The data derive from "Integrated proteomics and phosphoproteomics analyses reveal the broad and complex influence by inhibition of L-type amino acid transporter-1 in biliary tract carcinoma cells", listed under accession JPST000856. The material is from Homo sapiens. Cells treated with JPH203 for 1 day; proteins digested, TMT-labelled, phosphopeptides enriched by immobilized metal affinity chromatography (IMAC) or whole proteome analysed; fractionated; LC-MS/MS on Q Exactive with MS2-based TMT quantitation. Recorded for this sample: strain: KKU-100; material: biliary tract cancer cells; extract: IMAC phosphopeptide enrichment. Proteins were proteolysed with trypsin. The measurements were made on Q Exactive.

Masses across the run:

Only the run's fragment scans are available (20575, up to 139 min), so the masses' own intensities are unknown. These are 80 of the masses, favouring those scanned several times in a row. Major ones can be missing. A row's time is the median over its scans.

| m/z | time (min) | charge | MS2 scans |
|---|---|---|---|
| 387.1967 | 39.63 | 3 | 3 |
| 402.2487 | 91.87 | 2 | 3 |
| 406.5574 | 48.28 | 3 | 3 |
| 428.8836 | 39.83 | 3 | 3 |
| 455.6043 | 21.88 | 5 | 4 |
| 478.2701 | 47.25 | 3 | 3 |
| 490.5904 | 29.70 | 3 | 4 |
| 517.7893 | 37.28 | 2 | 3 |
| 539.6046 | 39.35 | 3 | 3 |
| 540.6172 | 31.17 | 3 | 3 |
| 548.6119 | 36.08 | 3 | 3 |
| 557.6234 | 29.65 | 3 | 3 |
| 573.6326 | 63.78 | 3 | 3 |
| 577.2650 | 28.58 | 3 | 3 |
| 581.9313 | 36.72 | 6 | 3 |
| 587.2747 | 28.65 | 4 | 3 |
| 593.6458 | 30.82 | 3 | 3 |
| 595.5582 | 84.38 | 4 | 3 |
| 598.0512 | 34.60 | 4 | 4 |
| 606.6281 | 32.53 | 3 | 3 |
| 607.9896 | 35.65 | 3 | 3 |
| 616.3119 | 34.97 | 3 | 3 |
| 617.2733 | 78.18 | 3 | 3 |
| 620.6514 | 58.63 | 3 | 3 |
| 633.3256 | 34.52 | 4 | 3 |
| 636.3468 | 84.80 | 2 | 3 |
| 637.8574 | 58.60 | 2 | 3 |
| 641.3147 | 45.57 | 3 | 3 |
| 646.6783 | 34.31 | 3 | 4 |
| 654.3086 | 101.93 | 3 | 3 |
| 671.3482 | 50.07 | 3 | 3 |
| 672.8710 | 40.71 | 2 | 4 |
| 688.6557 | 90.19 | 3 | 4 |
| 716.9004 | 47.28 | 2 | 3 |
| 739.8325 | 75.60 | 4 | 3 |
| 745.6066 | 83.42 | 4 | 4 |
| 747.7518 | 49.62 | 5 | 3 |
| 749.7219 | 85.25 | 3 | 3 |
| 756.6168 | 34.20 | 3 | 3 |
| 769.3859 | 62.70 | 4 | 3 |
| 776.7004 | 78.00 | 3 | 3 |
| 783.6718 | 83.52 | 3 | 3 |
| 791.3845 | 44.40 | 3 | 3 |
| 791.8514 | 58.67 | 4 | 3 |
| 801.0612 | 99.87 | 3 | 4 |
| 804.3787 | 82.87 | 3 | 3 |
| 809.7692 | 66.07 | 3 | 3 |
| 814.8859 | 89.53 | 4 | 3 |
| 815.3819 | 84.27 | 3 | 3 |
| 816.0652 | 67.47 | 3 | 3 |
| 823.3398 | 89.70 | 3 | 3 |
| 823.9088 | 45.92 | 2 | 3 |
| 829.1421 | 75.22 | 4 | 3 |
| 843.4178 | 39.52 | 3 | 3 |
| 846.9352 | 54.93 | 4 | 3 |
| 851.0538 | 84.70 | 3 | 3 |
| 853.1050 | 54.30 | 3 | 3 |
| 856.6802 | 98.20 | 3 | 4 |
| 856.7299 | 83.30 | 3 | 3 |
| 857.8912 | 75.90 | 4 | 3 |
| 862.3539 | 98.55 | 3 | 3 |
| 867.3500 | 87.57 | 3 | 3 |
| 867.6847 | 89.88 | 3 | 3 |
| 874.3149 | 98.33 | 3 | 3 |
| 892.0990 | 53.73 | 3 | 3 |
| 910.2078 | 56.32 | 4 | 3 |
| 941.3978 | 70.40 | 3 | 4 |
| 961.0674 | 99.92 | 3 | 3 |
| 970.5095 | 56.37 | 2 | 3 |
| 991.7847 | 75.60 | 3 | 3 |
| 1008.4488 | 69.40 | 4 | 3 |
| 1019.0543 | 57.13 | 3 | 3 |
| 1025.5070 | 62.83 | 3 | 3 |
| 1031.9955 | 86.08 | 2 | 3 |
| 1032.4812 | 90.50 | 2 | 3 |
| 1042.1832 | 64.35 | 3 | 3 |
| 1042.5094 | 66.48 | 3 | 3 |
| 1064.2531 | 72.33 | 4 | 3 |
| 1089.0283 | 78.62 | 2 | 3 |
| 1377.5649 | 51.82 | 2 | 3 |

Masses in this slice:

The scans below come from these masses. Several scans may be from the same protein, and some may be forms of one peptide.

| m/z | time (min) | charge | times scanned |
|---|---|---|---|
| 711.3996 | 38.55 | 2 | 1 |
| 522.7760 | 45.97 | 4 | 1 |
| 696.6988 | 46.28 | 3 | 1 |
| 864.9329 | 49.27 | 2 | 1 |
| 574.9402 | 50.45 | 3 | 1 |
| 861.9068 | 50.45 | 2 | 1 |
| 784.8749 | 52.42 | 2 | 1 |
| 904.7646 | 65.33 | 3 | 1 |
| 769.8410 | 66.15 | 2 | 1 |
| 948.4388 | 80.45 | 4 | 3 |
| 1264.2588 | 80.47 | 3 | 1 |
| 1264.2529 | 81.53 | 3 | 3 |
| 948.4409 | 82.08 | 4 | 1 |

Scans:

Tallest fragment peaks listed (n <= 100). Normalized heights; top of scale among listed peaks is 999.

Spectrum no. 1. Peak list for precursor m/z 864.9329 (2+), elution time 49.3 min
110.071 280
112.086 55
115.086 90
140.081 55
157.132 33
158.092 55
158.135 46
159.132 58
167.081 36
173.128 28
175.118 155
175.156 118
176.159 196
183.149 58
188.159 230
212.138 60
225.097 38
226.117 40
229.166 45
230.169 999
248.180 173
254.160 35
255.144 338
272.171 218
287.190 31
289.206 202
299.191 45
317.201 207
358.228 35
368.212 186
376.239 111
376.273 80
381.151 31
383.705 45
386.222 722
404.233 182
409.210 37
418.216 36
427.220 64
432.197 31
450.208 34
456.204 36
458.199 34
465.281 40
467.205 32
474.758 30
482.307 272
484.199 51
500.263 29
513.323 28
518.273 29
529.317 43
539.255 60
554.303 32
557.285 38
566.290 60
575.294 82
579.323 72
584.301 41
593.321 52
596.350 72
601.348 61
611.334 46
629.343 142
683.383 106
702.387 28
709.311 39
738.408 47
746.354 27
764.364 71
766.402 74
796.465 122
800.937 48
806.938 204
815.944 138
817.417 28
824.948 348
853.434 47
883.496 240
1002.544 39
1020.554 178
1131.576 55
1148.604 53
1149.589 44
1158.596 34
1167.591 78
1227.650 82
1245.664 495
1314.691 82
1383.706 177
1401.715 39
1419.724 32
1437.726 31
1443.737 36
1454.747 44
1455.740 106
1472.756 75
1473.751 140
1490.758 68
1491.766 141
Marked peaks: [(110.071, "Imm-H"), (112.086, "Imm-R-NH3"), (158.092, "y1-NH3"), (175.118, "y1"), (225.097, "int(HS)"), (226.117, "int(PQ)"), (230.169, "intact tag"), (254.160, "y2-H2O"), (255.144, "y2-NH3"), (272.171, "y2"), (289.206, "a1"), (317.201, "b1"), (386.222, "b2-H3PO4"), (418.216, "b6-H3PO4++"), (450.208, "int(PQHS)"), (456.204, "a2"), (458.199, "b6-H2O++"), (465.281, "y4-NH3"), (467.205, "b6++"), (474.758, "b7-H3PO4++"), (482.307, "y4"), (484.199, "b2"), (518.273, "b8-H3PO4++"), (575.294, "b9-H3PO4++"), (579.323, "y5-NH3"), (596.350, "y5"), (611.334, "b4-H3PO4"), (683.383, "y6"), (709.311, "b4"), (796.465, "y7"), (815.944, "precursor-H3PO4++"), (883.496, "y8"), (1002.544, "y9-H2O"), (1020.554, "y9"), (1148.604, "y10"), (1149.589, "b9-H3PO4"), (1227.650, "y11-H2O"), (1245.664, "y11"), (1314.691, "y12-H3PO4")]
Best match: [TMT6plex]-SS[Phospho]PQHSLSNPLPR
P(correct): 99%

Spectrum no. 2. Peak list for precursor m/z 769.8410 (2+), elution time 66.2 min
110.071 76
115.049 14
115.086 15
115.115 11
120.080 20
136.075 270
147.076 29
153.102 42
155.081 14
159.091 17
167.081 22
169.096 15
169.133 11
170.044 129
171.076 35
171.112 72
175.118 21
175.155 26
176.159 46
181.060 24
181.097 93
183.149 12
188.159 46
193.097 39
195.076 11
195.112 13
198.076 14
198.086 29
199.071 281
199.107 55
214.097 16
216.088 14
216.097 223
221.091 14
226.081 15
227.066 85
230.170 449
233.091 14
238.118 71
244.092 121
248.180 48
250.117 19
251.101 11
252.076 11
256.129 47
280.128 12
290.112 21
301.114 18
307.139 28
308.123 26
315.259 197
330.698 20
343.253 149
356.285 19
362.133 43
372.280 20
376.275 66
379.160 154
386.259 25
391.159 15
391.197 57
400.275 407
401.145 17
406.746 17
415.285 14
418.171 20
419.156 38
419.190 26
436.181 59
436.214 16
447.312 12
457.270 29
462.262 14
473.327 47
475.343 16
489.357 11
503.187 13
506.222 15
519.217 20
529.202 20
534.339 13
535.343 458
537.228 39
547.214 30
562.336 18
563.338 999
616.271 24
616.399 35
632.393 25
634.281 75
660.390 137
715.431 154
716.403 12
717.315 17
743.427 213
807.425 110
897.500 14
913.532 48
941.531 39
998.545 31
Marked peaks: none
Best match: unassigned

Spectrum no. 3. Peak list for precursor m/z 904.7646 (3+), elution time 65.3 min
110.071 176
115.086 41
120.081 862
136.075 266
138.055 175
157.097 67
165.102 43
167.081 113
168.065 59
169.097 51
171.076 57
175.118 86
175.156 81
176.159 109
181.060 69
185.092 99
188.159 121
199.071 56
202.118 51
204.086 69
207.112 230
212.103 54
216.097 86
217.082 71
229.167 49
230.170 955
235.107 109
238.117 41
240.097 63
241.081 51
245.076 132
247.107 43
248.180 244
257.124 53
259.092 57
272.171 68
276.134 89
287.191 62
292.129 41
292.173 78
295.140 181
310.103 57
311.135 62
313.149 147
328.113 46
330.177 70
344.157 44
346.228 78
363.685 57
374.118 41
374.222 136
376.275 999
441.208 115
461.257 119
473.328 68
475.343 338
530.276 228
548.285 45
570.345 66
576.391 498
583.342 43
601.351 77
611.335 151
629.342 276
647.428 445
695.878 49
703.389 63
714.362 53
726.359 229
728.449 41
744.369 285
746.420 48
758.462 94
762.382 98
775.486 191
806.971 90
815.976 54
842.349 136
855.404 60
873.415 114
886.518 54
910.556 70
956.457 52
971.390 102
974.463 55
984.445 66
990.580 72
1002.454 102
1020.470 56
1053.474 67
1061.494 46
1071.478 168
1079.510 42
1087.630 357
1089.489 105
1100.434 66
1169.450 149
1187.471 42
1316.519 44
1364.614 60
Marked peaks: [(120.081, "Imm-F"), (136.075, "Imm-Y"), (157.097, "int(PS-CO)"), (167.081, "int(PS-H2O)"), (185.092, "int(PS)"), (199.071, "int(ES-H2O)"), (207.112, "int(SF-CO)"), (216.097, "int(SQ)"), (217.082, "int(ES)"), (230.170, "intact tag"), (235.107, "int(SF)"), (241.081, "int(EE-H2O)"), (245.076, "int(DE)"), (257.124, "int(QQ)"), (259.092, "int(EE)"), (276.134, "int(FQ)"), (287.191, "b1"), (292.129, "int(QY)"), (295.140, "int(PSQ-H2O)"), (313.149, "int(PSQ)"), (344.157, "int(SQQ)"), (346.228, "a2"), (374.118, "int(DEE)"), (374.222, "b2"), (376.275, "y1"), (441.208, "int(PSQQ)"), (461.257, "b3"), (475.343, "y2"), (530.276, "b4-H3PO4"), (576.391, "y3"), (629.342, "b5-H3PO4"), (647.428, "y4"), (744.369, "b6-H3PO4"), (758.462, "y5-NH3"), (775.486, "y5"), (842.349, "b6"), (873.415, "b7-H3PO4"), (886.518, "y6-NH3"), (971.390, "b7"), (990.580, "y7"), (1002.454, "b8-H3PO4"), (1087.630, "y8"), (1089.489, "b9-H3PO4"), (1100.434, "b8"), (1169.450, "b9-H2O"), (1187.471, "b9"), (1316.519, "b10-H2O"), (1364.614, "b11-H3PO4")]
Best match: [TMT6plex]-GSSS[Phospho]VDEESFQYPSQQATVK[TMT6plex]
P(correct): 90%
Could also be: [TMT6plex]-GSS[Phospho]SVDEESFQYPSQQATVK[TMT6plex] (5%)

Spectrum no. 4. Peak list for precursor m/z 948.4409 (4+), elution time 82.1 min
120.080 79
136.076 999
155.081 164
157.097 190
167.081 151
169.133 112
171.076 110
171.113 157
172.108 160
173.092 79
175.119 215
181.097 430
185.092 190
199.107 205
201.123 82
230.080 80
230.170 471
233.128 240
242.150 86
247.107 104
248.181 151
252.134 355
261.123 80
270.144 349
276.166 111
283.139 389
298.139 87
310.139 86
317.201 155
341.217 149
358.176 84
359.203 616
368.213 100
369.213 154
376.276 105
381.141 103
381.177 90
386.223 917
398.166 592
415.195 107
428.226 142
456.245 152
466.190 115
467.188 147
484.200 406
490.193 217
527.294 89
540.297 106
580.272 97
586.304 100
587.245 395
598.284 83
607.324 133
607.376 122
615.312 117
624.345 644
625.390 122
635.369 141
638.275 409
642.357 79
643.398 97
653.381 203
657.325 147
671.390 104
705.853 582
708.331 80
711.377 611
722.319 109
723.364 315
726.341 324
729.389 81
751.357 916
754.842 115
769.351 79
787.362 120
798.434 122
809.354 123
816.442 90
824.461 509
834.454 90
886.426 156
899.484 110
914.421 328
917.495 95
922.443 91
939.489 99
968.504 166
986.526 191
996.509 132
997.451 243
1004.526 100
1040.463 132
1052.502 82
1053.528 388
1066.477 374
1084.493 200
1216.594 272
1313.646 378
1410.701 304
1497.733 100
Marked peaks: [(136.076, "Imm-Y"), (155.081, "int(PG)"), (157.097, "int(SP-CO)"), (167.081, "int(SP-H2O)"), (171.113, "int(GL)"), (173.092, "int(TA)"), (175.119, "y1"), (181.097, "int(PT-H2O)"), (185.092, "int(SP)"), (199.107, "int(PT)"), (201.123, "int(SL)"), (230.170, "intact tag"), (233.128, "int(PY-CO)"), (242.150, "int(LQ)"), (252.134, "int(PTA-H2O)"), (261.123, "int(PY)"), (270.144, "int(PTA)"), (283.139, "int(PGQ)"), (317.201, "b1"), (358.176, "int(PPY)"), (359.203, "y3"), (369.213, "int(PTAV)"), (386.223, "b2-H3PO4"), (398.166, "int(PGQD)"), (415.195, "int(PPYG)"), (428.226, "y4-H3PO4"), (456.245, "int(PTAVS)"), (466.190, "b2-H2O"), (484.200, "b2"), (490.193, "int(PYGGD)"), (527.294, "y5-H3PO4"), (540.297, "b4-H3PO4"), (587.245, "int(PPYGGD)"), (598.284, "int(PGQDSL)"), (624.345, "y6-H3PO4"), (638.275, "b4"), (653.381, "b5-H3PO4"), (657.325, "y13-H3PO4++"), (705.853, "y14-H3PO4++"), (711.377, "y7-H3PO4"), (722.319, "y6"), (723.364, "a5"), (751.357, "b5"), (754.842, "y14++"), (809.354, "y7"), (816.442, "b6-H3PO4"), (824.461, "y8-H3PO4"), (886.426, "a6"), (914.421, "b6"), (917.495, "b7-H3PO4"), (922.443, "y8"), (939.489, "y9-H3PO4"), (996.509, "y10-H3PO4"), (997.451, "b7-H2O"), (1004.526, "b8-H3PO4"), (1053.528, "y11-H3PO4"), (1084.493, "b8-H2O"), (1216.594, "y12-H3PO4"), (1313.646, "y13-H3PO4"), (1410.701, "y14-H3PO4"), (1497.733, "y15-H3PO4")]
Best match: [TMT6plex]-SS[Phospho]PGLYTSPGQDSLQPTAVSPPYGGDISPVS[Phospho]PSR
P(correct): 98%

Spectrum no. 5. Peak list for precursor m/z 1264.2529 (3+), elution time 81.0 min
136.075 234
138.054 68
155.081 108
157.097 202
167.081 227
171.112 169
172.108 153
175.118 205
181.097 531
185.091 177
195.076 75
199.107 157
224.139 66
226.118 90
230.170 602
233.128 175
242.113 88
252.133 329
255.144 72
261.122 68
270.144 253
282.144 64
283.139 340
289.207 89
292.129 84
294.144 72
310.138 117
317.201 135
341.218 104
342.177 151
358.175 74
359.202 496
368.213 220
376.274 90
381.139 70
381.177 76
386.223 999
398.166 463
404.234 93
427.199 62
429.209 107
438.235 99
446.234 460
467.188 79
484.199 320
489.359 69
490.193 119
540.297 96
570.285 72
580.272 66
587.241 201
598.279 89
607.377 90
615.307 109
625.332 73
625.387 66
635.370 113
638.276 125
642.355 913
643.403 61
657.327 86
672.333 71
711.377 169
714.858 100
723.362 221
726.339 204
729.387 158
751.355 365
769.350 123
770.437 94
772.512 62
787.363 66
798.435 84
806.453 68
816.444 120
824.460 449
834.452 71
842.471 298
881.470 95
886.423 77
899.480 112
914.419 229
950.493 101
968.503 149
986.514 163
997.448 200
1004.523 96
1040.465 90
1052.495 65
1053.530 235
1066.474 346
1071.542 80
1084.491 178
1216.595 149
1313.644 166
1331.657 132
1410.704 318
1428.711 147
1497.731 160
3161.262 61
The same neutral mass as scan 4, at another charge. A modification may sit on another residue here, which would move the fragments between the two sites. Shared peaks include that scan's b1, b2, b4, b5, b6, y1 and y3.
Marked peaks: [(136.075, "Imm-Y"), (155.081, "int(PG)"), (157.097, "int(SP-CO)"), (167.081, "int(SP-H2O)"), (171.112, "int(GL)"), (175.118, "y1"), (181.097, "int(PT-H2O)"), (185.091, "int(SP)"), (199.107, "int(PT)"), (226.118, "int(QP)"), (230.170, "intact tag"), (233.128, "int(PY-CO)"), (242.113, "int(SPG)"), (252.133, "int(PTA-H2O)"), (261.122, "int(PY)"), (270.144, "int(PTA)"), (283.139, "int(PGQ)"), (289.207, "a1"), (317.201, "b1"), (342.177, "y3-NH3"), (358.175, "int(PPY)"), (359.202, "y3"), (386.223, "b2-H3PO4"), (398.166, "int(PGQD)"), (429.209, "y4-NH3"), (446.234, "y4"), (484.199, "b2"), (490.193, "int(PYGGD)"), (540.297, "b4-H3PO4"), (587.241, "int(PPYGGD)"), (598.279, "int(PGQDSL)"), (625.332, "y6-NH3"), (638.276, "b4"), (642.355, "y6"), (657.327, "y13-H2O++"), (711.377, "y7-H2O"), (714.858, "y14++"), (723.362, "a5"), (729.387, "y7"), (751.355, "b5"), (816.444, "b6-H3PO4"), (824.460, "y8-H2O"), (842.471, "y8"), (886.423, "a6"), (914.419, "b6"), (997.448, "b7-H2O"), (1004.523, "b8-H3PO4"), (1053.530, "y11-H2O"), (1071.542, "y11"), (1084.491, "b8-H2O"), (1216.595, "y12-H2O"), (1313.644, "y13-H2O"), (1331.657, "y13"), (1410.704, "y14-H2O"), (1428.711, "y14"), (1497.731, "y15-H3PO4")]
Best match: [TMT6plex]-SS[Phospho]PGLYTSPGQDSLQPTAVS[Phospho]PPYGGDISPVSPSR
P(correct): 80%
Could also be: other (20%)

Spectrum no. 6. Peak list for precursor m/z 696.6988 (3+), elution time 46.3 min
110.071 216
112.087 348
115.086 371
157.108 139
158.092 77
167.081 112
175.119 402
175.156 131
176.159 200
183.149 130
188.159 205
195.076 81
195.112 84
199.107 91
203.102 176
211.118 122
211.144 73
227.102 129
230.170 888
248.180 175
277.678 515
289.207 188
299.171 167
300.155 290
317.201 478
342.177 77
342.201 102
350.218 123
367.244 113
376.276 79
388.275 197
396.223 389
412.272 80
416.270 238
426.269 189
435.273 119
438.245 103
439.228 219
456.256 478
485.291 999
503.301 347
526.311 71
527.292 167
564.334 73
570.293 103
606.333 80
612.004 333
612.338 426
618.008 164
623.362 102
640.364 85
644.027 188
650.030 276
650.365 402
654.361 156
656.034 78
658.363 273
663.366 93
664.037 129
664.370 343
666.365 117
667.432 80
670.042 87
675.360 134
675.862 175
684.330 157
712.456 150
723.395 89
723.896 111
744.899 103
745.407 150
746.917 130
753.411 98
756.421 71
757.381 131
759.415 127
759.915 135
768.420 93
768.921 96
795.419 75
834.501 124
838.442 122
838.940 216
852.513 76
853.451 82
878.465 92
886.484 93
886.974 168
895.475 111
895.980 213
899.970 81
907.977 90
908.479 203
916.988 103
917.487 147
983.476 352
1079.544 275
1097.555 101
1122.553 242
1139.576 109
Marked peaks: [(112.087, "Imm-R-NH3"), (157.108, "y1-H2O"), (158.092, "y1-NH3"), (175.119, "y1"), (230.170, "intact tag"), (289.207, "a1"), (317.201, "b1"), (342.177, "y3-NH3"), (342.201, "y6++"), (367.244, "int(PLR)"), (388.275, "a2"), (416.270, "b2"), (426.269, "b6-H3PO4++"), (438.245, "y4-H2O"), (439.228, "y4-NH3"), (456.256, "y4"), (485.291, "b3-H3PO4"), (570.293, "y10++"), (654.361, "b10-H3PO4++"), (664.037, "precursor-H3PO4+++"), (666.365, "y6-NH3"), (684.330, "int(PETEAR)"), (744.899, "y13-NH3++"), (745.407, "y13-NH3++ M+1"), (753.411, "y13++"), (895.475, "y8-H2O"), (1122.553, "y10-NH3"), (1139.576, "y10")]
Best match: [TMT6plex]-SVS[Phospho]PLRPETEARPPSR
P(correct): 90%

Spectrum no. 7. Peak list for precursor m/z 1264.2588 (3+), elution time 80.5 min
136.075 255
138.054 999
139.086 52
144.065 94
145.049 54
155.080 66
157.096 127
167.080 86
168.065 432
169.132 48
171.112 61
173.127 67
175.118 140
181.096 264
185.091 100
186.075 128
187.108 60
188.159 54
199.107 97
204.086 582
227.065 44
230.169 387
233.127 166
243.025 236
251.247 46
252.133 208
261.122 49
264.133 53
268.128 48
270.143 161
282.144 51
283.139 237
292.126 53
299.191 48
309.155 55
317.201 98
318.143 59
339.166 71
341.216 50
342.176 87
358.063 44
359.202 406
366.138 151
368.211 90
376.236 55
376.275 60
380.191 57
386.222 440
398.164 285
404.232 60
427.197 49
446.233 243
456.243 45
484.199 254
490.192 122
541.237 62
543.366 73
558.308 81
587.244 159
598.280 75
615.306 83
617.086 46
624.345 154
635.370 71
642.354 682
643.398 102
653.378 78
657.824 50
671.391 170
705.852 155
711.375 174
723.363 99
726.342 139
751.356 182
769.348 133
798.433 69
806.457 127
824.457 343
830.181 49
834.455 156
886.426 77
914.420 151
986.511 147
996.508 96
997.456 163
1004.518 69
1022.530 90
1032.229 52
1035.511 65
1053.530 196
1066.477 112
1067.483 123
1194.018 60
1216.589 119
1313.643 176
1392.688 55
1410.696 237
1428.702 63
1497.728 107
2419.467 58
Marked peaks: [(136.075, "Imm-Y"), (175.118, "y1"), (230.169, "intact tag"), (252.133, "int(PTA-H2O)"), (264.133, "int(SPP-H2O)"), (270.143, "int(PTA)"), (282.144, "int(SPP)"), (283.139, "int(PGQ)"), (317.201, "b1"), (318.143, "int(PYG)"), (342.176, "y3-NH3"), (359.202, "y3"), (376.236, "a2"), (386.222, "b2-H2O"), (398.164, "int(PGQD)"), (404.232, "b2"), (446.233, "y4"), (456.243, "int(PTAVS)"), (490.192, "int(PYGGD)"), (558.308, "b4"), (587.244, "int(PPYGGD)"), (624.345, "y6-H2O"), (642.354, "y6"), (643.398, "a5"), (653.378, "b5-H2O"), (671.391, "b5"), (705.852, "y14-H3PO4++"), (711.375, "y7-H3PO4"), (806.457, "a6"), (824.457, "y8-H3PO4"), (834.455, "b6"), (996.508, "y10-H3PO4"), (1004.518, "b8-H2O"), (1022.530, "b8"), (1053.530, "y11-H3PO4"), (1216.589, "y12-H3PO4"), (1313.643, "y13-H3PO4"), (1410.696, "y14-H3PO4"), (1497.728, "y15-H3PO4")]
Best match: [TMT6plex]-SSPGLYTSPGQDS[Phospho]LQPTAVSPPYGGDIS[Phospho]PVSPSR
P(correct): 50%
Could also be: [TMT6plex]-SSPGLYTS[Phospho]PGQDSLQPTAVSPPYGGDIS[Phospho]PVSPSR (20%); [TMT6plex]-SSPGLYT[Phospho]SPGQDSLQPTAVSPPYGGDIS[Phospho]PVSPSR (10%); [TMT6plex]-SS[Phospho]PGLYTSPGQDSLQPTAVSPPYGGDIS[Phospho]PVSPSR (10%)

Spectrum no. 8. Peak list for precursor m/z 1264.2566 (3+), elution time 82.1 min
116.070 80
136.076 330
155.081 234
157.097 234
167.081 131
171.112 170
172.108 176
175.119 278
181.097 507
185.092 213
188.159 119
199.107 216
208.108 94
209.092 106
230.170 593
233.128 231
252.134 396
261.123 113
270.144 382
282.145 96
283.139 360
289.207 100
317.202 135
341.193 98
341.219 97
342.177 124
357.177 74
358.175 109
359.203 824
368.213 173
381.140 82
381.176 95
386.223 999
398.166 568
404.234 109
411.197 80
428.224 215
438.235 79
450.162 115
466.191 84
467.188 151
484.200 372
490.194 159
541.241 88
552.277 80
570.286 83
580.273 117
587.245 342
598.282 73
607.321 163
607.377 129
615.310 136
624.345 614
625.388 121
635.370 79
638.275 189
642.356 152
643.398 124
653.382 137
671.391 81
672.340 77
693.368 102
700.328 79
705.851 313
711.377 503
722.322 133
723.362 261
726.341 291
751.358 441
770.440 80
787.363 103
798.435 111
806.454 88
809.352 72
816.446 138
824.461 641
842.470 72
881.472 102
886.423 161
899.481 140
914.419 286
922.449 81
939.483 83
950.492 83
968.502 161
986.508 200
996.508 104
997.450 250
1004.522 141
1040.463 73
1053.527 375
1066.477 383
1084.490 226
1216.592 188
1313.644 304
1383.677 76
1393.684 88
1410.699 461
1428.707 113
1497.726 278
The same neutral mass as scan 4, in a different charge state and at about the same time. The peaks in common include that scan's b2, b4, b5, b6, y1, y3, y6 and y7.
Marked peaks: [(136.076, "Imm-Y"), (155.081, "int(PG)"), (157.097, "int(SP-CO)"), (167.081, "int(SP-H2O)"), (171.112, "int(GL)"), (175.119, "y1"), (181.097, "int(PT-H2O)"), (185.092, "int(SP)"), (199.107, "int(PT)"), (230.170, "intact tag"), (233.128, "int(PY-CO)"), (252.134, "int(PTA-H2O)"), (261.123, "int(PY)"), (270.144, "int(PTA)"), (282.145, "int(SPP)"), (283.139, "int(PGQ)"), (289.207, "a1"), (317.202, "b1"), (341.193, "y3-H2O"), (342.177, "y3-NH3"), (358.175, "int(PPY)"), (359.203, "y3"), (386.223, "b2-H3PO4"), (398.166, "int(PGQD)"), (428.224, "y4-H3PO4"), (466.191, "b2-H2O"), (484.200, "b2"), (490.194, "int(PYGGD)"), (587.245, "int(PPYGGD)"), (598.282, "int(PGQDSL)"), (624.345, "y6-H3PO4"), (638.275, "b4"), (653.382, "b5-H3PO4"), (705.851, "y14-H3PO4++"), (711.377, "y7-H3PO4"), (722.322, "y6"), (723.362, "a5"), (751.358, "b5"), (809.352, "y7"), (816.446, "b6-H3PO4"), (824.461, "y8-H3PO4"), (886.423, "a6"), (914.419, "b6"), (939.483, "y9-H3PO4"), (996.508, "y10-H3PO4"), (997.450, "b7-H2O"), (1004.522, "b8-H3PO4"), (1053.527, "y11-H3PO4"), (1084.490, "b8-H2O"), (1216.592, "y12-H3PO4"), (1313.644, "y13-H3PO4"), (1410.699, "y14-H3PO4"), (1497.726, "y15-H3PO4")]
Best match: [TMT6plex]-SS[Phospho]PGLYTSPGQDSLQPTAVSPPYGGDISPVS[Phospho]PSR
P(correct): 98%

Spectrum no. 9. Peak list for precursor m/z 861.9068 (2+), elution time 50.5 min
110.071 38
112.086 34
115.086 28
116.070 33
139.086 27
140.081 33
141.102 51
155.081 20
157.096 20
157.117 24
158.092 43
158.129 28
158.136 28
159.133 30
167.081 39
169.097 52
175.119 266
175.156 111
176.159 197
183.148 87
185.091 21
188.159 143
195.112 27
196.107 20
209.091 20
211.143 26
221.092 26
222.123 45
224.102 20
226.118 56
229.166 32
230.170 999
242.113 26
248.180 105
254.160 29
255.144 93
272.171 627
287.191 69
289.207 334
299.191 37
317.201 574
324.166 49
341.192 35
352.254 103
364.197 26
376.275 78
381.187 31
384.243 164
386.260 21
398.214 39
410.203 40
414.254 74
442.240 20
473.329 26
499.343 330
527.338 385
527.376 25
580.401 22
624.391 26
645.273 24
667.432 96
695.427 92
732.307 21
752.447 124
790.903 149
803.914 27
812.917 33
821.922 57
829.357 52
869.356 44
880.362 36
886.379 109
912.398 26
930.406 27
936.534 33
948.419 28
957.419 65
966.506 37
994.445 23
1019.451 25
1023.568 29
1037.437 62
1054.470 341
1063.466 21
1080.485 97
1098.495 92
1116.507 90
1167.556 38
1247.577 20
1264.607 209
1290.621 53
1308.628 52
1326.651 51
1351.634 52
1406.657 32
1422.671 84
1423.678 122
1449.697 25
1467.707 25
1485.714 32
Marked peaks: [(112.086, "Imm-R-NH3"), (158.092, "y1-NH3"), (175.119, "y1"), (224.102, "int(GPS-H2O)"), (226.118, "int(PAG)"), (230.170, "intact tag"), (242.113, "int(GPS)"), (254.160, "y2-H2O"), (255.144, "y2-NH3"), (272.171, "y2"), (289.207, "a1"), (317.201, "b1"), (341.192, "y3-H3PO4"), (386.260, "a2"), (410.203, "int(PAGPS)"), (414.254, "b2"), (442.240, "y4-H3PO4"), (499.343, "a3"), (527.338, "b3"), (624.391, "b4"), (667.432, "a5"), (695.427, "b5"), (752.447, "b6"), (812.917, "precursor-H3PO4++"), (930.406, "y9-H3PO4"), (936.534, "b8"), (1023.568, "b9"), (1098.495, "y11-H3PO4"), (1308.628, "y13-H3PO4")]
Best match: [TMT6plex]-SPLPAGPSSC[Carbamidomethyl]TS[Phospho]PR
P(correct): 98%

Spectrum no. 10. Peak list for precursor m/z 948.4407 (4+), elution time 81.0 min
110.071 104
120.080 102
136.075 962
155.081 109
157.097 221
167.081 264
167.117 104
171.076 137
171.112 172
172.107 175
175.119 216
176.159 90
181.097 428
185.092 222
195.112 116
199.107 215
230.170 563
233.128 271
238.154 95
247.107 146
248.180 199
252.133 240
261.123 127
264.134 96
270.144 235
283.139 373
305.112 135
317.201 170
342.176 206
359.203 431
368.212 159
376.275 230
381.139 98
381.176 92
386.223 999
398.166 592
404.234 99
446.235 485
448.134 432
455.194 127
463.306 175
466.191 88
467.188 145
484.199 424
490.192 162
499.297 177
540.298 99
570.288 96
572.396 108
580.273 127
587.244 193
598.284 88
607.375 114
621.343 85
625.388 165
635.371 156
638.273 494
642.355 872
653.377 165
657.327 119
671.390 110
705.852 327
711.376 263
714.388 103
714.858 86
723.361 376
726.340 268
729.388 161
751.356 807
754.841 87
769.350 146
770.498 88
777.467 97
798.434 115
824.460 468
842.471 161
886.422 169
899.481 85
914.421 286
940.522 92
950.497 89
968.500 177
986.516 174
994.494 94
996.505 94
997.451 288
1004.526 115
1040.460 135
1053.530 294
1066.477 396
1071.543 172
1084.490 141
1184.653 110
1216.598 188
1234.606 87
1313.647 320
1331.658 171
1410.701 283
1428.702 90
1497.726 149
The same precursor as scan 4. A modification may sit on another residue here, which would move the fragments between the two sites. Shared peaks include scan 4's b1, b2, b4, b5, b6, y1, y3 and y14++.
Marked peaks: [(136.075, "Imm-Y"), (155.081, "int(PG)"), (157.097, "int(SP-CO)"), (167.081, "int(SP-H2O)"), (167.117, "int(PP-CO)"), (171.112, "int(GL)"), (175.119, "y1"), (181.097, "int(PT-H2O)"), (185.092, "int(SP)"), (195.112, "int(PP)"), (199.107, "int(PT)"), (230.170, "intact tag"), (233.128, "int(PY-CO)"), (252.133, "int(PTA-H2O)"), (261.123, "int(PY)"), (270.144, "int(PTA)"), (283.139, "int(PGQ)"), (317.201, "b1"), (342.176, "y3-NH3"), (359.203, "y3"), (386.223, "b2-H3PO4"), (398.166, "int(PGQD)"), (446.235, "y4"), (466.191, "b2-H2O"), (484.199, "b2"), (490.192, "int(PYGGD)"), (540.298, "b4-H3PO4"), (587.244, "int(PPYGGD)"), (598.284, "int(PGQDSL)"), (638.273, "b4"), (642.355, "y6"), (653.377, "b5-H3PO4"), (657.327, "y13-H3PO4++"), (705.852, "y14-H3PO4++"), (711.376, "y7-H3PO4"), (723.361, "a5"), (751.356, "b5"), (754.841, "y14++"), (824.460, "y8-H3PO4"), (886.422, "a6"), (914.421, "b6"), (996.505, "y10-H3PO4"), (997.451, "b7-H2O"), (1004.526, "b8-H3PO4"), (1053.530, "y11-H3PO4"), (1084.490, "b8-H2O"), (1216.598, "y12-H3PO4"), (1313.647, "y13-H3PO4"), (1410.701, "y14-H3PO4"), (1497.726, "y15-H3PO4")]
Best match: [TMT6plex]-SS[Phospho]PGLYTSPGQDSLQPTAVSPPYGGDIS[Phospho]PVSPSR
P(correct): 85%
Could also be: [TMT6plex]-SS[Phospho]PGLYTSPGQDSLQPTAVS[Phospho]PPYGGDISPVSPSR (5%)

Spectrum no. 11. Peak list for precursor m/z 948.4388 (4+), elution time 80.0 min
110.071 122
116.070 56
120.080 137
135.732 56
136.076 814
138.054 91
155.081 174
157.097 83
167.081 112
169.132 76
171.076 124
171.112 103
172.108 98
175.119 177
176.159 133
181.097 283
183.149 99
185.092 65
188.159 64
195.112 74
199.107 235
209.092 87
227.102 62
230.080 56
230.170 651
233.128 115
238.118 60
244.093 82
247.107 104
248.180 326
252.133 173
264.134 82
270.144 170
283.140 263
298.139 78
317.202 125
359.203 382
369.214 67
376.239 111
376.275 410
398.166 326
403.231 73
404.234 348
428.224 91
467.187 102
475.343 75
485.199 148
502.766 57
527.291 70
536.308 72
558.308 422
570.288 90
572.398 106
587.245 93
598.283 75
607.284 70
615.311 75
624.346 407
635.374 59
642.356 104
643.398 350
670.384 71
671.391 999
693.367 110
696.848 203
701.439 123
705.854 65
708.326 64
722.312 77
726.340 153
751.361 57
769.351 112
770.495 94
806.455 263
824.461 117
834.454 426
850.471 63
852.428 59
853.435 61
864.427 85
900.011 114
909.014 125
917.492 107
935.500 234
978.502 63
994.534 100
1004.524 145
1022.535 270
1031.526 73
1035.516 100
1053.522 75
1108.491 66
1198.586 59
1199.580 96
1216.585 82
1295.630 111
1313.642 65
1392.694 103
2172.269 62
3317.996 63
Same precursor as scan 10. A modification may sit on another residue here, which would move the fragments between the two sites. Recurring here: scan 10's b1, y1 and y3.
Marked peaks: [(136.076, "Imm-Y"), (175.119, "y1"), (230.170, "intact tag"), (252.133, "int(PTA-H2O)"), (270.144, "int(PTA)"), (283.140, "int(PGQ)"), (317.202, "b1"), (359.203, "y3"), (369.214, "int(PTAV)"), (376.239, "a2"), (398.166, "int(PGQD)"), (404.234, "b2"), (428.224, "y4-H3PO4"), (485.199, "int(PGQDS)"), (527.291, "y5-H3PO4"), (558.308, "b4"), (587.245, "int(PPYGGD)"), (598.283, "int(PGQDSL)"), (624.346, "y6-H3PO4"), (643.398, "a5"), (671.391, "b5"), (705.854, "y14-H3PO4++"), (806.455, "a6"), (824.461, "y8-H3PO4"), (834.454, "b6"), (917.492, "b7-H2O"), (935.500, "b7"), (994.534, "a8"), (1004.524, "b8-H2O"), (1022.535, "b8"), (1053.522, "y11-H3PO4"), (1216.585, "y12-H3PO4"), (1313.642, "y13-H3PO4")]
Best match: [TMT6plex]-SSPGLYTSPGQDSLQPTAVS[Phospho]PPYGGDISPVS[Phospho]PSR
P(correct): 65%
Could also be: [TMT6plex]-SSPGLYTSPGQDS[Phospho]LQPTAVSPPYGGDISPVS[Phospho]PSR (15%); [TMT6plex]-SSPGLYTS[Phospho]PGQDSLQPTAVSPPYGGDISPVS[Phospho]PSR (10%); [TMT6plex]-SSPGLYTSPGQDSLQPT[Phospho]AVSPPYGGDISPVS[Phospho]PSR (5%)

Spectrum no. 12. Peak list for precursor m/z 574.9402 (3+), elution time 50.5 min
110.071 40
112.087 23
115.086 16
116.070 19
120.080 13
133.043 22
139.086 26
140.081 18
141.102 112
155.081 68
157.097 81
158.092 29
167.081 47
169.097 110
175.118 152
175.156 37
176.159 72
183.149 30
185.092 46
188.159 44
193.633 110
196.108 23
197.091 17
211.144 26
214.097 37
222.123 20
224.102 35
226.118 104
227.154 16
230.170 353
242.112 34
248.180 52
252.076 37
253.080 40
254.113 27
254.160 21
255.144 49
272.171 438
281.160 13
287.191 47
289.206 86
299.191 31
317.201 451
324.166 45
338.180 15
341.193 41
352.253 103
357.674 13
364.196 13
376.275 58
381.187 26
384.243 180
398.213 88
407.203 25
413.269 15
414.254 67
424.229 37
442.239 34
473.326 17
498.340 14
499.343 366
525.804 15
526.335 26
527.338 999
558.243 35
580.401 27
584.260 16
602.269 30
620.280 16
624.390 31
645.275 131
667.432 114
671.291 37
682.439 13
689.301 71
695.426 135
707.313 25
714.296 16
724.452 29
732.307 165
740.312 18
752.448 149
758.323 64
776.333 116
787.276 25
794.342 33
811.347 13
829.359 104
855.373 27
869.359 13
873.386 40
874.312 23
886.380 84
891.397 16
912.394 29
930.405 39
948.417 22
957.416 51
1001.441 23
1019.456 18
Same neutral mass as scan 9, at another charge and at about the same time. The peaks in common include that scan's b1, b2, b3, b4, b5, b6, y1 and y2.
Marked peaks: [(112.087, "Imm-R-NH3"), (133.043, "Imm-C(cam)"), (141.102, "int(PA-CO)"), (155.081, "int(GP)"), (157.097, "int(PS-CO)"), (158.092, "y1-NH3"), (167.081, "int(PS-H2O)"), (169.097, "int(PA)"), (175.118, "y1"), (183.149, "int(PL-CO)"), (185.092, "int(PS)"), (211.144, "int(PL)"), (224.102, "int(GPS-H2O)"), (226.118, "int(PAG)"), (230.170, "intact tag"), (242.112, "int(GPS)"), (254.160, "y2-H2O"), (255.144, "y2-NH3"), (272.171, "y2"), (289.206, "a1"), (317.201, "b1"), (341.193, "y3-H3PO4"), (414.254, "b2"), (442.239, "y4-H3PO4"), (499.343, "a3"), (527.338, "b3"), (602.269, "y5-H3PO4"), (624.390, "b4"), (667.432, "a5"), (689.301, "y6-H3PO4"), (695.426, "b5"), (724.452, "a6"), (752.448, "b6"), (776.333, "y7-H3PO4"), (787.276, "y6"), (873.386, "y8-H3PO4"), (874.312, "y7"), (930.405, "y9-H3PO4"), (1001.441, "y10-H3PO4")]
Best match: [TMT6plex]-SPLPAGPSSC[Carbamidomethyl]TS[Phospho]PR
P(correct): 95%

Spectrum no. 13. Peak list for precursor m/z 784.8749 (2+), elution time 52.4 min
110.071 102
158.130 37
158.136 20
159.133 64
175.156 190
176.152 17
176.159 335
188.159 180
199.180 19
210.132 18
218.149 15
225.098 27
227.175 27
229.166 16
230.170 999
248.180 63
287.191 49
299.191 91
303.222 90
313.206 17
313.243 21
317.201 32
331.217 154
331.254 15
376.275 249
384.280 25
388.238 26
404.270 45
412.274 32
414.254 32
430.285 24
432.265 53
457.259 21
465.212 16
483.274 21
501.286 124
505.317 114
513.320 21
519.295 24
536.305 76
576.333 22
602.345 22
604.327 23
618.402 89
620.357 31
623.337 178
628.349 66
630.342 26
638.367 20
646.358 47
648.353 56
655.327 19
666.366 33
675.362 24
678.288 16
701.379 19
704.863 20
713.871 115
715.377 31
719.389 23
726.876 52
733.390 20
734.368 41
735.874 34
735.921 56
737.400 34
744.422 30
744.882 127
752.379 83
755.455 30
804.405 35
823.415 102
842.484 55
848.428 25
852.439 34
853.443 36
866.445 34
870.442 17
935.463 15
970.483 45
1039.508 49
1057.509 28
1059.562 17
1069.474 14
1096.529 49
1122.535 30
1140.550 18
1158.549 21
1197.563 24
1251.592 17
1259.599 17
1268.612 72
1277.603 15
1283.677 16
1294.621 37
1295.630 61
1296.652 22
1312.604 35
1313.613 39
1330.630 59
Marked peaks: [(230.170, "intact tag"), (303.222, "a1"), (331.217, "b1"), (376.275, "y1"), (404.270, "a2"), (414.254, "b2-H2O"), (432.265, "b2"), (501.286, "b3-H3PO4"), (536.305, "y2"), (623.337, "y3"), (648.353, "b4-H3PO4"), (719.389, "b5-H3PO4"), (734.368, "y4-H2O"), (752.379, "y4"), (823.415, "y5"), (848.428, "b6-H3PO4"), (935.463, "b7-H3PO4"), (970.483, "y6"), (1039.508, "y7-H3PO4"), (1140.550, "y8-H3PO4")]
Best match: [TMT6plex]-TTS[Phospho]FAESC[Carbamidomethyl]K[TMT6plex]
P(correct): 98%

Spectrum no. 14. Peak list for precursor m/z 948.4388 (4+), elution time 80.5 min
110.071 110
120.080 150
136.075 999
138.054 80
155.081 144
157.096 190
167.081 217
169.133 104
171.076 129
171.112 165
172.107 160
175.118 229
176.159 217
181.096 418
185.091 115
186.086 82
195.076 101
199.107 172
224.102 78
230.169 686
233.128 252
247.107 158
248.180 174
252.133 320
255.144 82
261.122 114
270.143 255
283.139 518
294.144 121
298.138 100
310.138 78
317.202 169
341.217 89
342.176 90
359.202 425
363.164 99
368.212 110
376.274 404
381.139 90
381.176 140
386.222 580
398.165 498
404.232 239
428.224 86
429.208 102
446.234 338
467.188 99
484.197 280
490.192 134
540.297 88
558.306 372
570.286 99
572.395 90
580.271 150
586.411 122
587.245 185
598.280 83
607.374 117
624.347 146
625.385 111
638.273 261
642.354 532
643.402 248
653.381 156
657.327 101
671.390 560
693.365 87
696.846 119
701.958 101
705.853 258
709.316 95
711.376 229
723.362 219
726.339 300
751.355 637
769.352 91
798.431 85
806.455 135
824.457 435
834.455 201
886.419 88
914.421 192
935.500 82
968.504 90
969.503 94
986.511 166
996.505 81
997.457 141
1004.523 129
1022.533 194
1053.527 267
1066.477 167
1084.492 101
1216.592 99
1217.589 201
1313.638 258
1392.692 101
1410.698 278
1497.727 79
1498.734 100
Marked peaks: [(136.075, "Imm-Y"), (175.118, "y1"), (230.169, "intact tag"), (252.133, "int(PTA-H2O)"), (270.143, "int(PTA)"), (283.139, "int(PGQ)"), (317.202, "b1"), (342.176, "y3-NH3"), (359.202, "y3"), (386.222, "b2-H2O"), (398.165, "int(PGQD)"), (404.232, "b2"), (428.224, "y4-H2O"), (429.208, "y4-NH3"), (446.234, "y4"), (490.192, "int(PYGGD)"), (540.297, "b4-H2O"), (558.306, "b4"), (587.245, "int(PPYGGD)"), (598.280, "int(PGQDSL)"), (624.347, "y6-H2O"), (642.354, "y6"), (653.381, "b5-H2O"), (657.327, "y13-H3PO4++"), (671.390, "b5"), (705.853, "y14-H3PO4++"), (711.376, "y7-H3PO4"), (806.455, "a6"), (824.457, "y8-H3PO4"), (834.455, "b6"), (935.500, "b7"), (996.505, "y10-H3PO4"), (1004.523, "b8-H3PO4"), (1053.527, "y11-H3PO4"), (1084.492, "b8-H2O"), (1216.592, "y12-H3PO4"), (1313.638, "y13-H3PO4"), (1410.698, "y14-H3PO4"), (1497.727, "y15-H3PO4"), (1498.734, "y15-H3PO4 M+1")]
Best match: [TMT6plex]-SSPGLYTS[Phospho]PGQDSLQPTAVSPPYGGDIS[Phospho]PVSPSR
P(correct): 35%
Could also be: [TMT6plex]-SSPGLYTSPGQDS[Phospho]LQPTAVSPPYGGDIS[Phospho]PVSPSR (30%); [TMT6plex]-SS[Phospho]PGLYTSPGQDSLQPTAVSPPYGGDIS[Phospho]PVSPSR (20%); [TMT6plex]-SSPGLYTSPGQDSLQPT[Phospho]AVSPPYGGDIS[Phospho]PVSPSR (5%)

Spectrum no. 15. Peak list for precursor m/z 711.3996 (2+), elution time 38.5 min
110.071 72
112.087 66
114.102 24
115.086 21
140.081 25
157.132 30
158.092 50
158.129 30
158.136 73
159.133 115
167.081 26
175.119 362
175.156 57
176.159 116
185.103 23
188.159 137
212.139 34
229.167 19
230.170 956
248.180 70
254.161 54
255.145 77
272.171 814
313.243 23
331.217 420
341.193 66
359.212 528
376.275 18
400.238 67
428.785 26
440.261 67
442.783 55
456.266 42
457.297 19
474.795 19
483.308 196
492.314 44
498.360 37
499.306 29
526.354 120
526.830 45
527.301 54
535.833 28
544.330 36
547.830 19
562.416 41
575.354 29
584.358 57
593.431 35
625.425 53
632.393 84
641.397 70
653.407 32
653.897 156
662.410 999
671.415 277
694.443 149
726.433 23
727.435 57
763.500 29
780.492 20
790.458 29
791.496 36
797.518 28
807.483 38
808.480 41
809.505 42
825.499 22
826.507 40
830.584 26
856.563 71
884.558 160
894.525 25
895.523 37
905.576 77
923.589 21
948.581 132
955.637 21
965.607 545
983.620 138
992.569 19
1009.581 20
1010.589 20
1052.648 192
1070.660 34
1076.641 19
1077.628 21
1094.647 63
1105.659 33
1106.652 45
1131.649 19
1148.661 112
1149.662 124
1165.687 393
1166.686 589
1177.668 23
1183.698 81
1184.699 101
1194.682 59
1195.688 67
Marked peaks: [(112.087, "Imm-R-NH3"), (158.092, "y1-NH3"), (175.119, "y1"), (230.170, "intact tag"), (254.161, "y2-H2O"), (255.145, "y2-NH3"), (272.171, "y2"), (331.217, "a1"), (341.193, "y3-H3PO4"), (359.212, "b1"), (440.261, "y4-H3PO4"), (442.783, "b4++"), (456.266, "b2"), (483.308, "b5-H2O++"), (492.314, "b5++"), (499.306, "a3"), (526.354, "int(PAK[TMT6plex])"), (526.830, "b6-H3PO4++"), (527.301, "b3"), (575.354, "b7-H3PO4++"), (625.425, "int(PAK[TMT6plex]V)"), (662.410, "precursor-H3PO4++"), (797.518, "y5-H3PO4"), (856.563, "a4"), (884.558, "b4"), (955.637, "a5"), (965.607, "b5-H2O"), (983.620, "b5"), (1052.648, "b6-H3PO4")]
Best match: [TMT6plex]-EPAK[TMT6plex]VS[Phospho]PR
P(correct): 99%

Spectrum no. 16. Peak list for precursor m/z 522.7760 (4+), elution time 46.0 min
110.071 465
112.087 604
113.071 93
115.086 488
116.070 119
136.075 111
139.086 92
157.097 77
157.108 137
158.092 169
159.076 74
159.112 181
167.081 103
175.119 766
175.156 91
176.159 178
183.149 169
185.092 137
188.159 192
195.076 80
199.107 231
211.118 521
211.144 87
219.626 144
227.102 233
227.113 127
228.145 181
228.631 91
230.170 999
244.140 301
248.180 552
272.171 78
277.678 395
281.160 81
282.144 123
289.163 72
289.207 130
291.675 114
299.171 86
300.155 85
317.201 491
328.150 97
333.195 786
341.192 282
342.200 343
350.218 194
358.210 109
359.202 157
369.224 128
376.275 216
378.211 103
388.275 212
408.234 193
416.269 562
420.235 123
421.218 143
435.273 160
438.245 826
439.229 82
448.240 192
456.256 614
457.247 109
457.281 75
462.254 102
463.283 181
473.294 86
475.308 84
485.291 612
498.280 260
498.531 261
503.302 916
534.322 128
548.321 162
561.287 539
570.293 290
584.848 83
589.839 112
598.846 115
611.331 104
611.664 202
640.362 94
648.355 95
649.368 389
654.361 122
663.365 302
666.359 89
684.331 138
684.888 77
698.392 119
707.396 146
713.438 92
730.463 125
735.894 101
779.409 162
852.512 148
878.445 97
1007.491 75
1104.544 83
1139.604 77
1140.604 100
Same neutral mass as scan 6, in a different charge state and at about the same time. A modification may sit on another residue here, which would move the fragments between the two sites. The peaks in common include that scan's b1, b2, y1, y4 and y6++.
Marked peaks: [(112.087, "Imm-R-NH3"), (157.097, "int(SP-CO)"), (157.108, "y1-H2O"), (158.092, "y1-NH3"), (167.081, "int(SP-H2O)"), (175.119, "y1"), (183.149, "int(PL-CO)"), (185.092, "int(SP)"), (199.107, "int(PE-CO)"), (211.144, "int(PL)"), (219.626, "y4-H2O++"), (227.102, "int(PE)"), (228.145, "int(AR)"), (228.631, "y4++"), (230.170, "intact tag"), (244.140, "y2-H2O"), (282.144, "int(PPS)"), (289.207, "a1"), (317.201, "b1"), (333.195, "y6-H2O++"), (341.192, "y3-H2O"), (342.200, "y6++"), (359.202, "y3"), (388.275, "a2"), (416.269, "b2"), (435.273, "b6++"), (438.245, "y4-H2O"), (439.229, "y4-NH3"), (448.240, "y8-H3PO4++"), (456.256, "y4"), (475.308, "a3"), (485.291, "b3-H2O"), (498.280, "precursor-H3PO4++++"), (498.531, "precursor-H3PO4++++ M+1"), (503.302, "b3"), (548.321, "b8++"), (561.287, "y10-H3PO4++"), (589.839, "b9-H3PO4++"), (654.361, "b10-H3PO4++"), (713.438, "b5"), (852.512, "b6-NH3")]
Best match: [TMT6plex]-SVSPLRPET[Phospho]EARPPSR
P(correct): 90%
Could also be: [TMT6plex]-SVSPLRPETEARPPS[Phospho]R (10%)

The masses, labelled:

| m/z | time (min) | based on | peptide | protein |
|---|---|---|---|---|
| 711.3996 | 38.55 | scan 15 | [TMT6plex]-EPAK[TMT6plex]VS[Phospho]PR | SYNPO (or a close relative) |
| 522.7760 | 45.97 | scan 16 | [TMT6plex]-SVSPLRPET[Phospho]EARPPSR (site uncertain) | SYNPO |
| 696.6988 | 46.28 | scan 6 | [TMT6plex]-SVS[Phospho]PLRPETEARPPSR | SYNPO |
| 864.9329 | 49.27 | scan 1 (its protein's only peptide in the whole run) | [TMT6plex]-SS[Phospho]PQHSLSNPLPR | TLK2 (rests on one peptide) |
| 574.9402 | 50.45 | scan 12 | [TMT6plex]-SPLPAGPSSC[Carbamidomethyl]TS[Phospho]PR | SYNPO |
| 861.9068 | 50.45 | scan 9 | [TMT6plex]-SPLPAGPSSC[Carbamidomethyl]TS[Phospho]PR | SYNPO |
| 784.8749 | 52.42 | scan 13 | [TMT6plex]-TTS[Phospho]FAESC[Carbamidomethyl]K[TMT6plex] | GSK3B |
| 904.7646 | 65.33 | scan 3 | [TMT6plex]-GSSS[Phospho]VDEESFQYPSQQATVK[TMT6plex] (site uncertain) | HMGXB4 |
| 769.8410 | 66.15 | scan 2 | no label | - |
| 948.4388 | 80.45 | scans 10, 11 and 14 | [TMT6plex]-SS[Phospho]PGLYTSPGQDSLQPTAVSPPYGGDIS[Phospho]PVSPSR (site uncertain) | SYNPO (or a close relative) |
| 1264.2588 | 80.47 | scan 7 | [TMT6plex]-SSPGLYTSPGQDS[Phospho]LQPTAVSPPYGGDIS[Phospho]PVSPSR (site uncertain) | SYNPO (or a close relative) |
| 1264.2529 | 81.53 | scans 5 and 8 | [TMT6plex]-SS[Phospho]PGLYTSPGQDSLQPTAVSPPYGGDISPVS[Phospho]PSR | SYNPO (or a close relative) |
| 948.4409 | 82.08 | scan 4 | [TMT6plex]-SS[Phospho]PGLYTSPGQDSLQPTAVSPPYGGDISPVS[Phospho]PSR | SYNPO (or a close relative) |

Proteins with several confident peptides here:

- Scans 4, 6, 7, 8, 9, 10, 11, 12, 14, 15 and 16: 4 peptides of Isoform 2 of Synaptopodin (SYNPO, Q8N3V7-2). These scans cover residues 579-586, 619-652, 736-751 and 826-839 of its 903 residues. 2 of the peptides could also come from a close relative. Scan 5 may belong here too.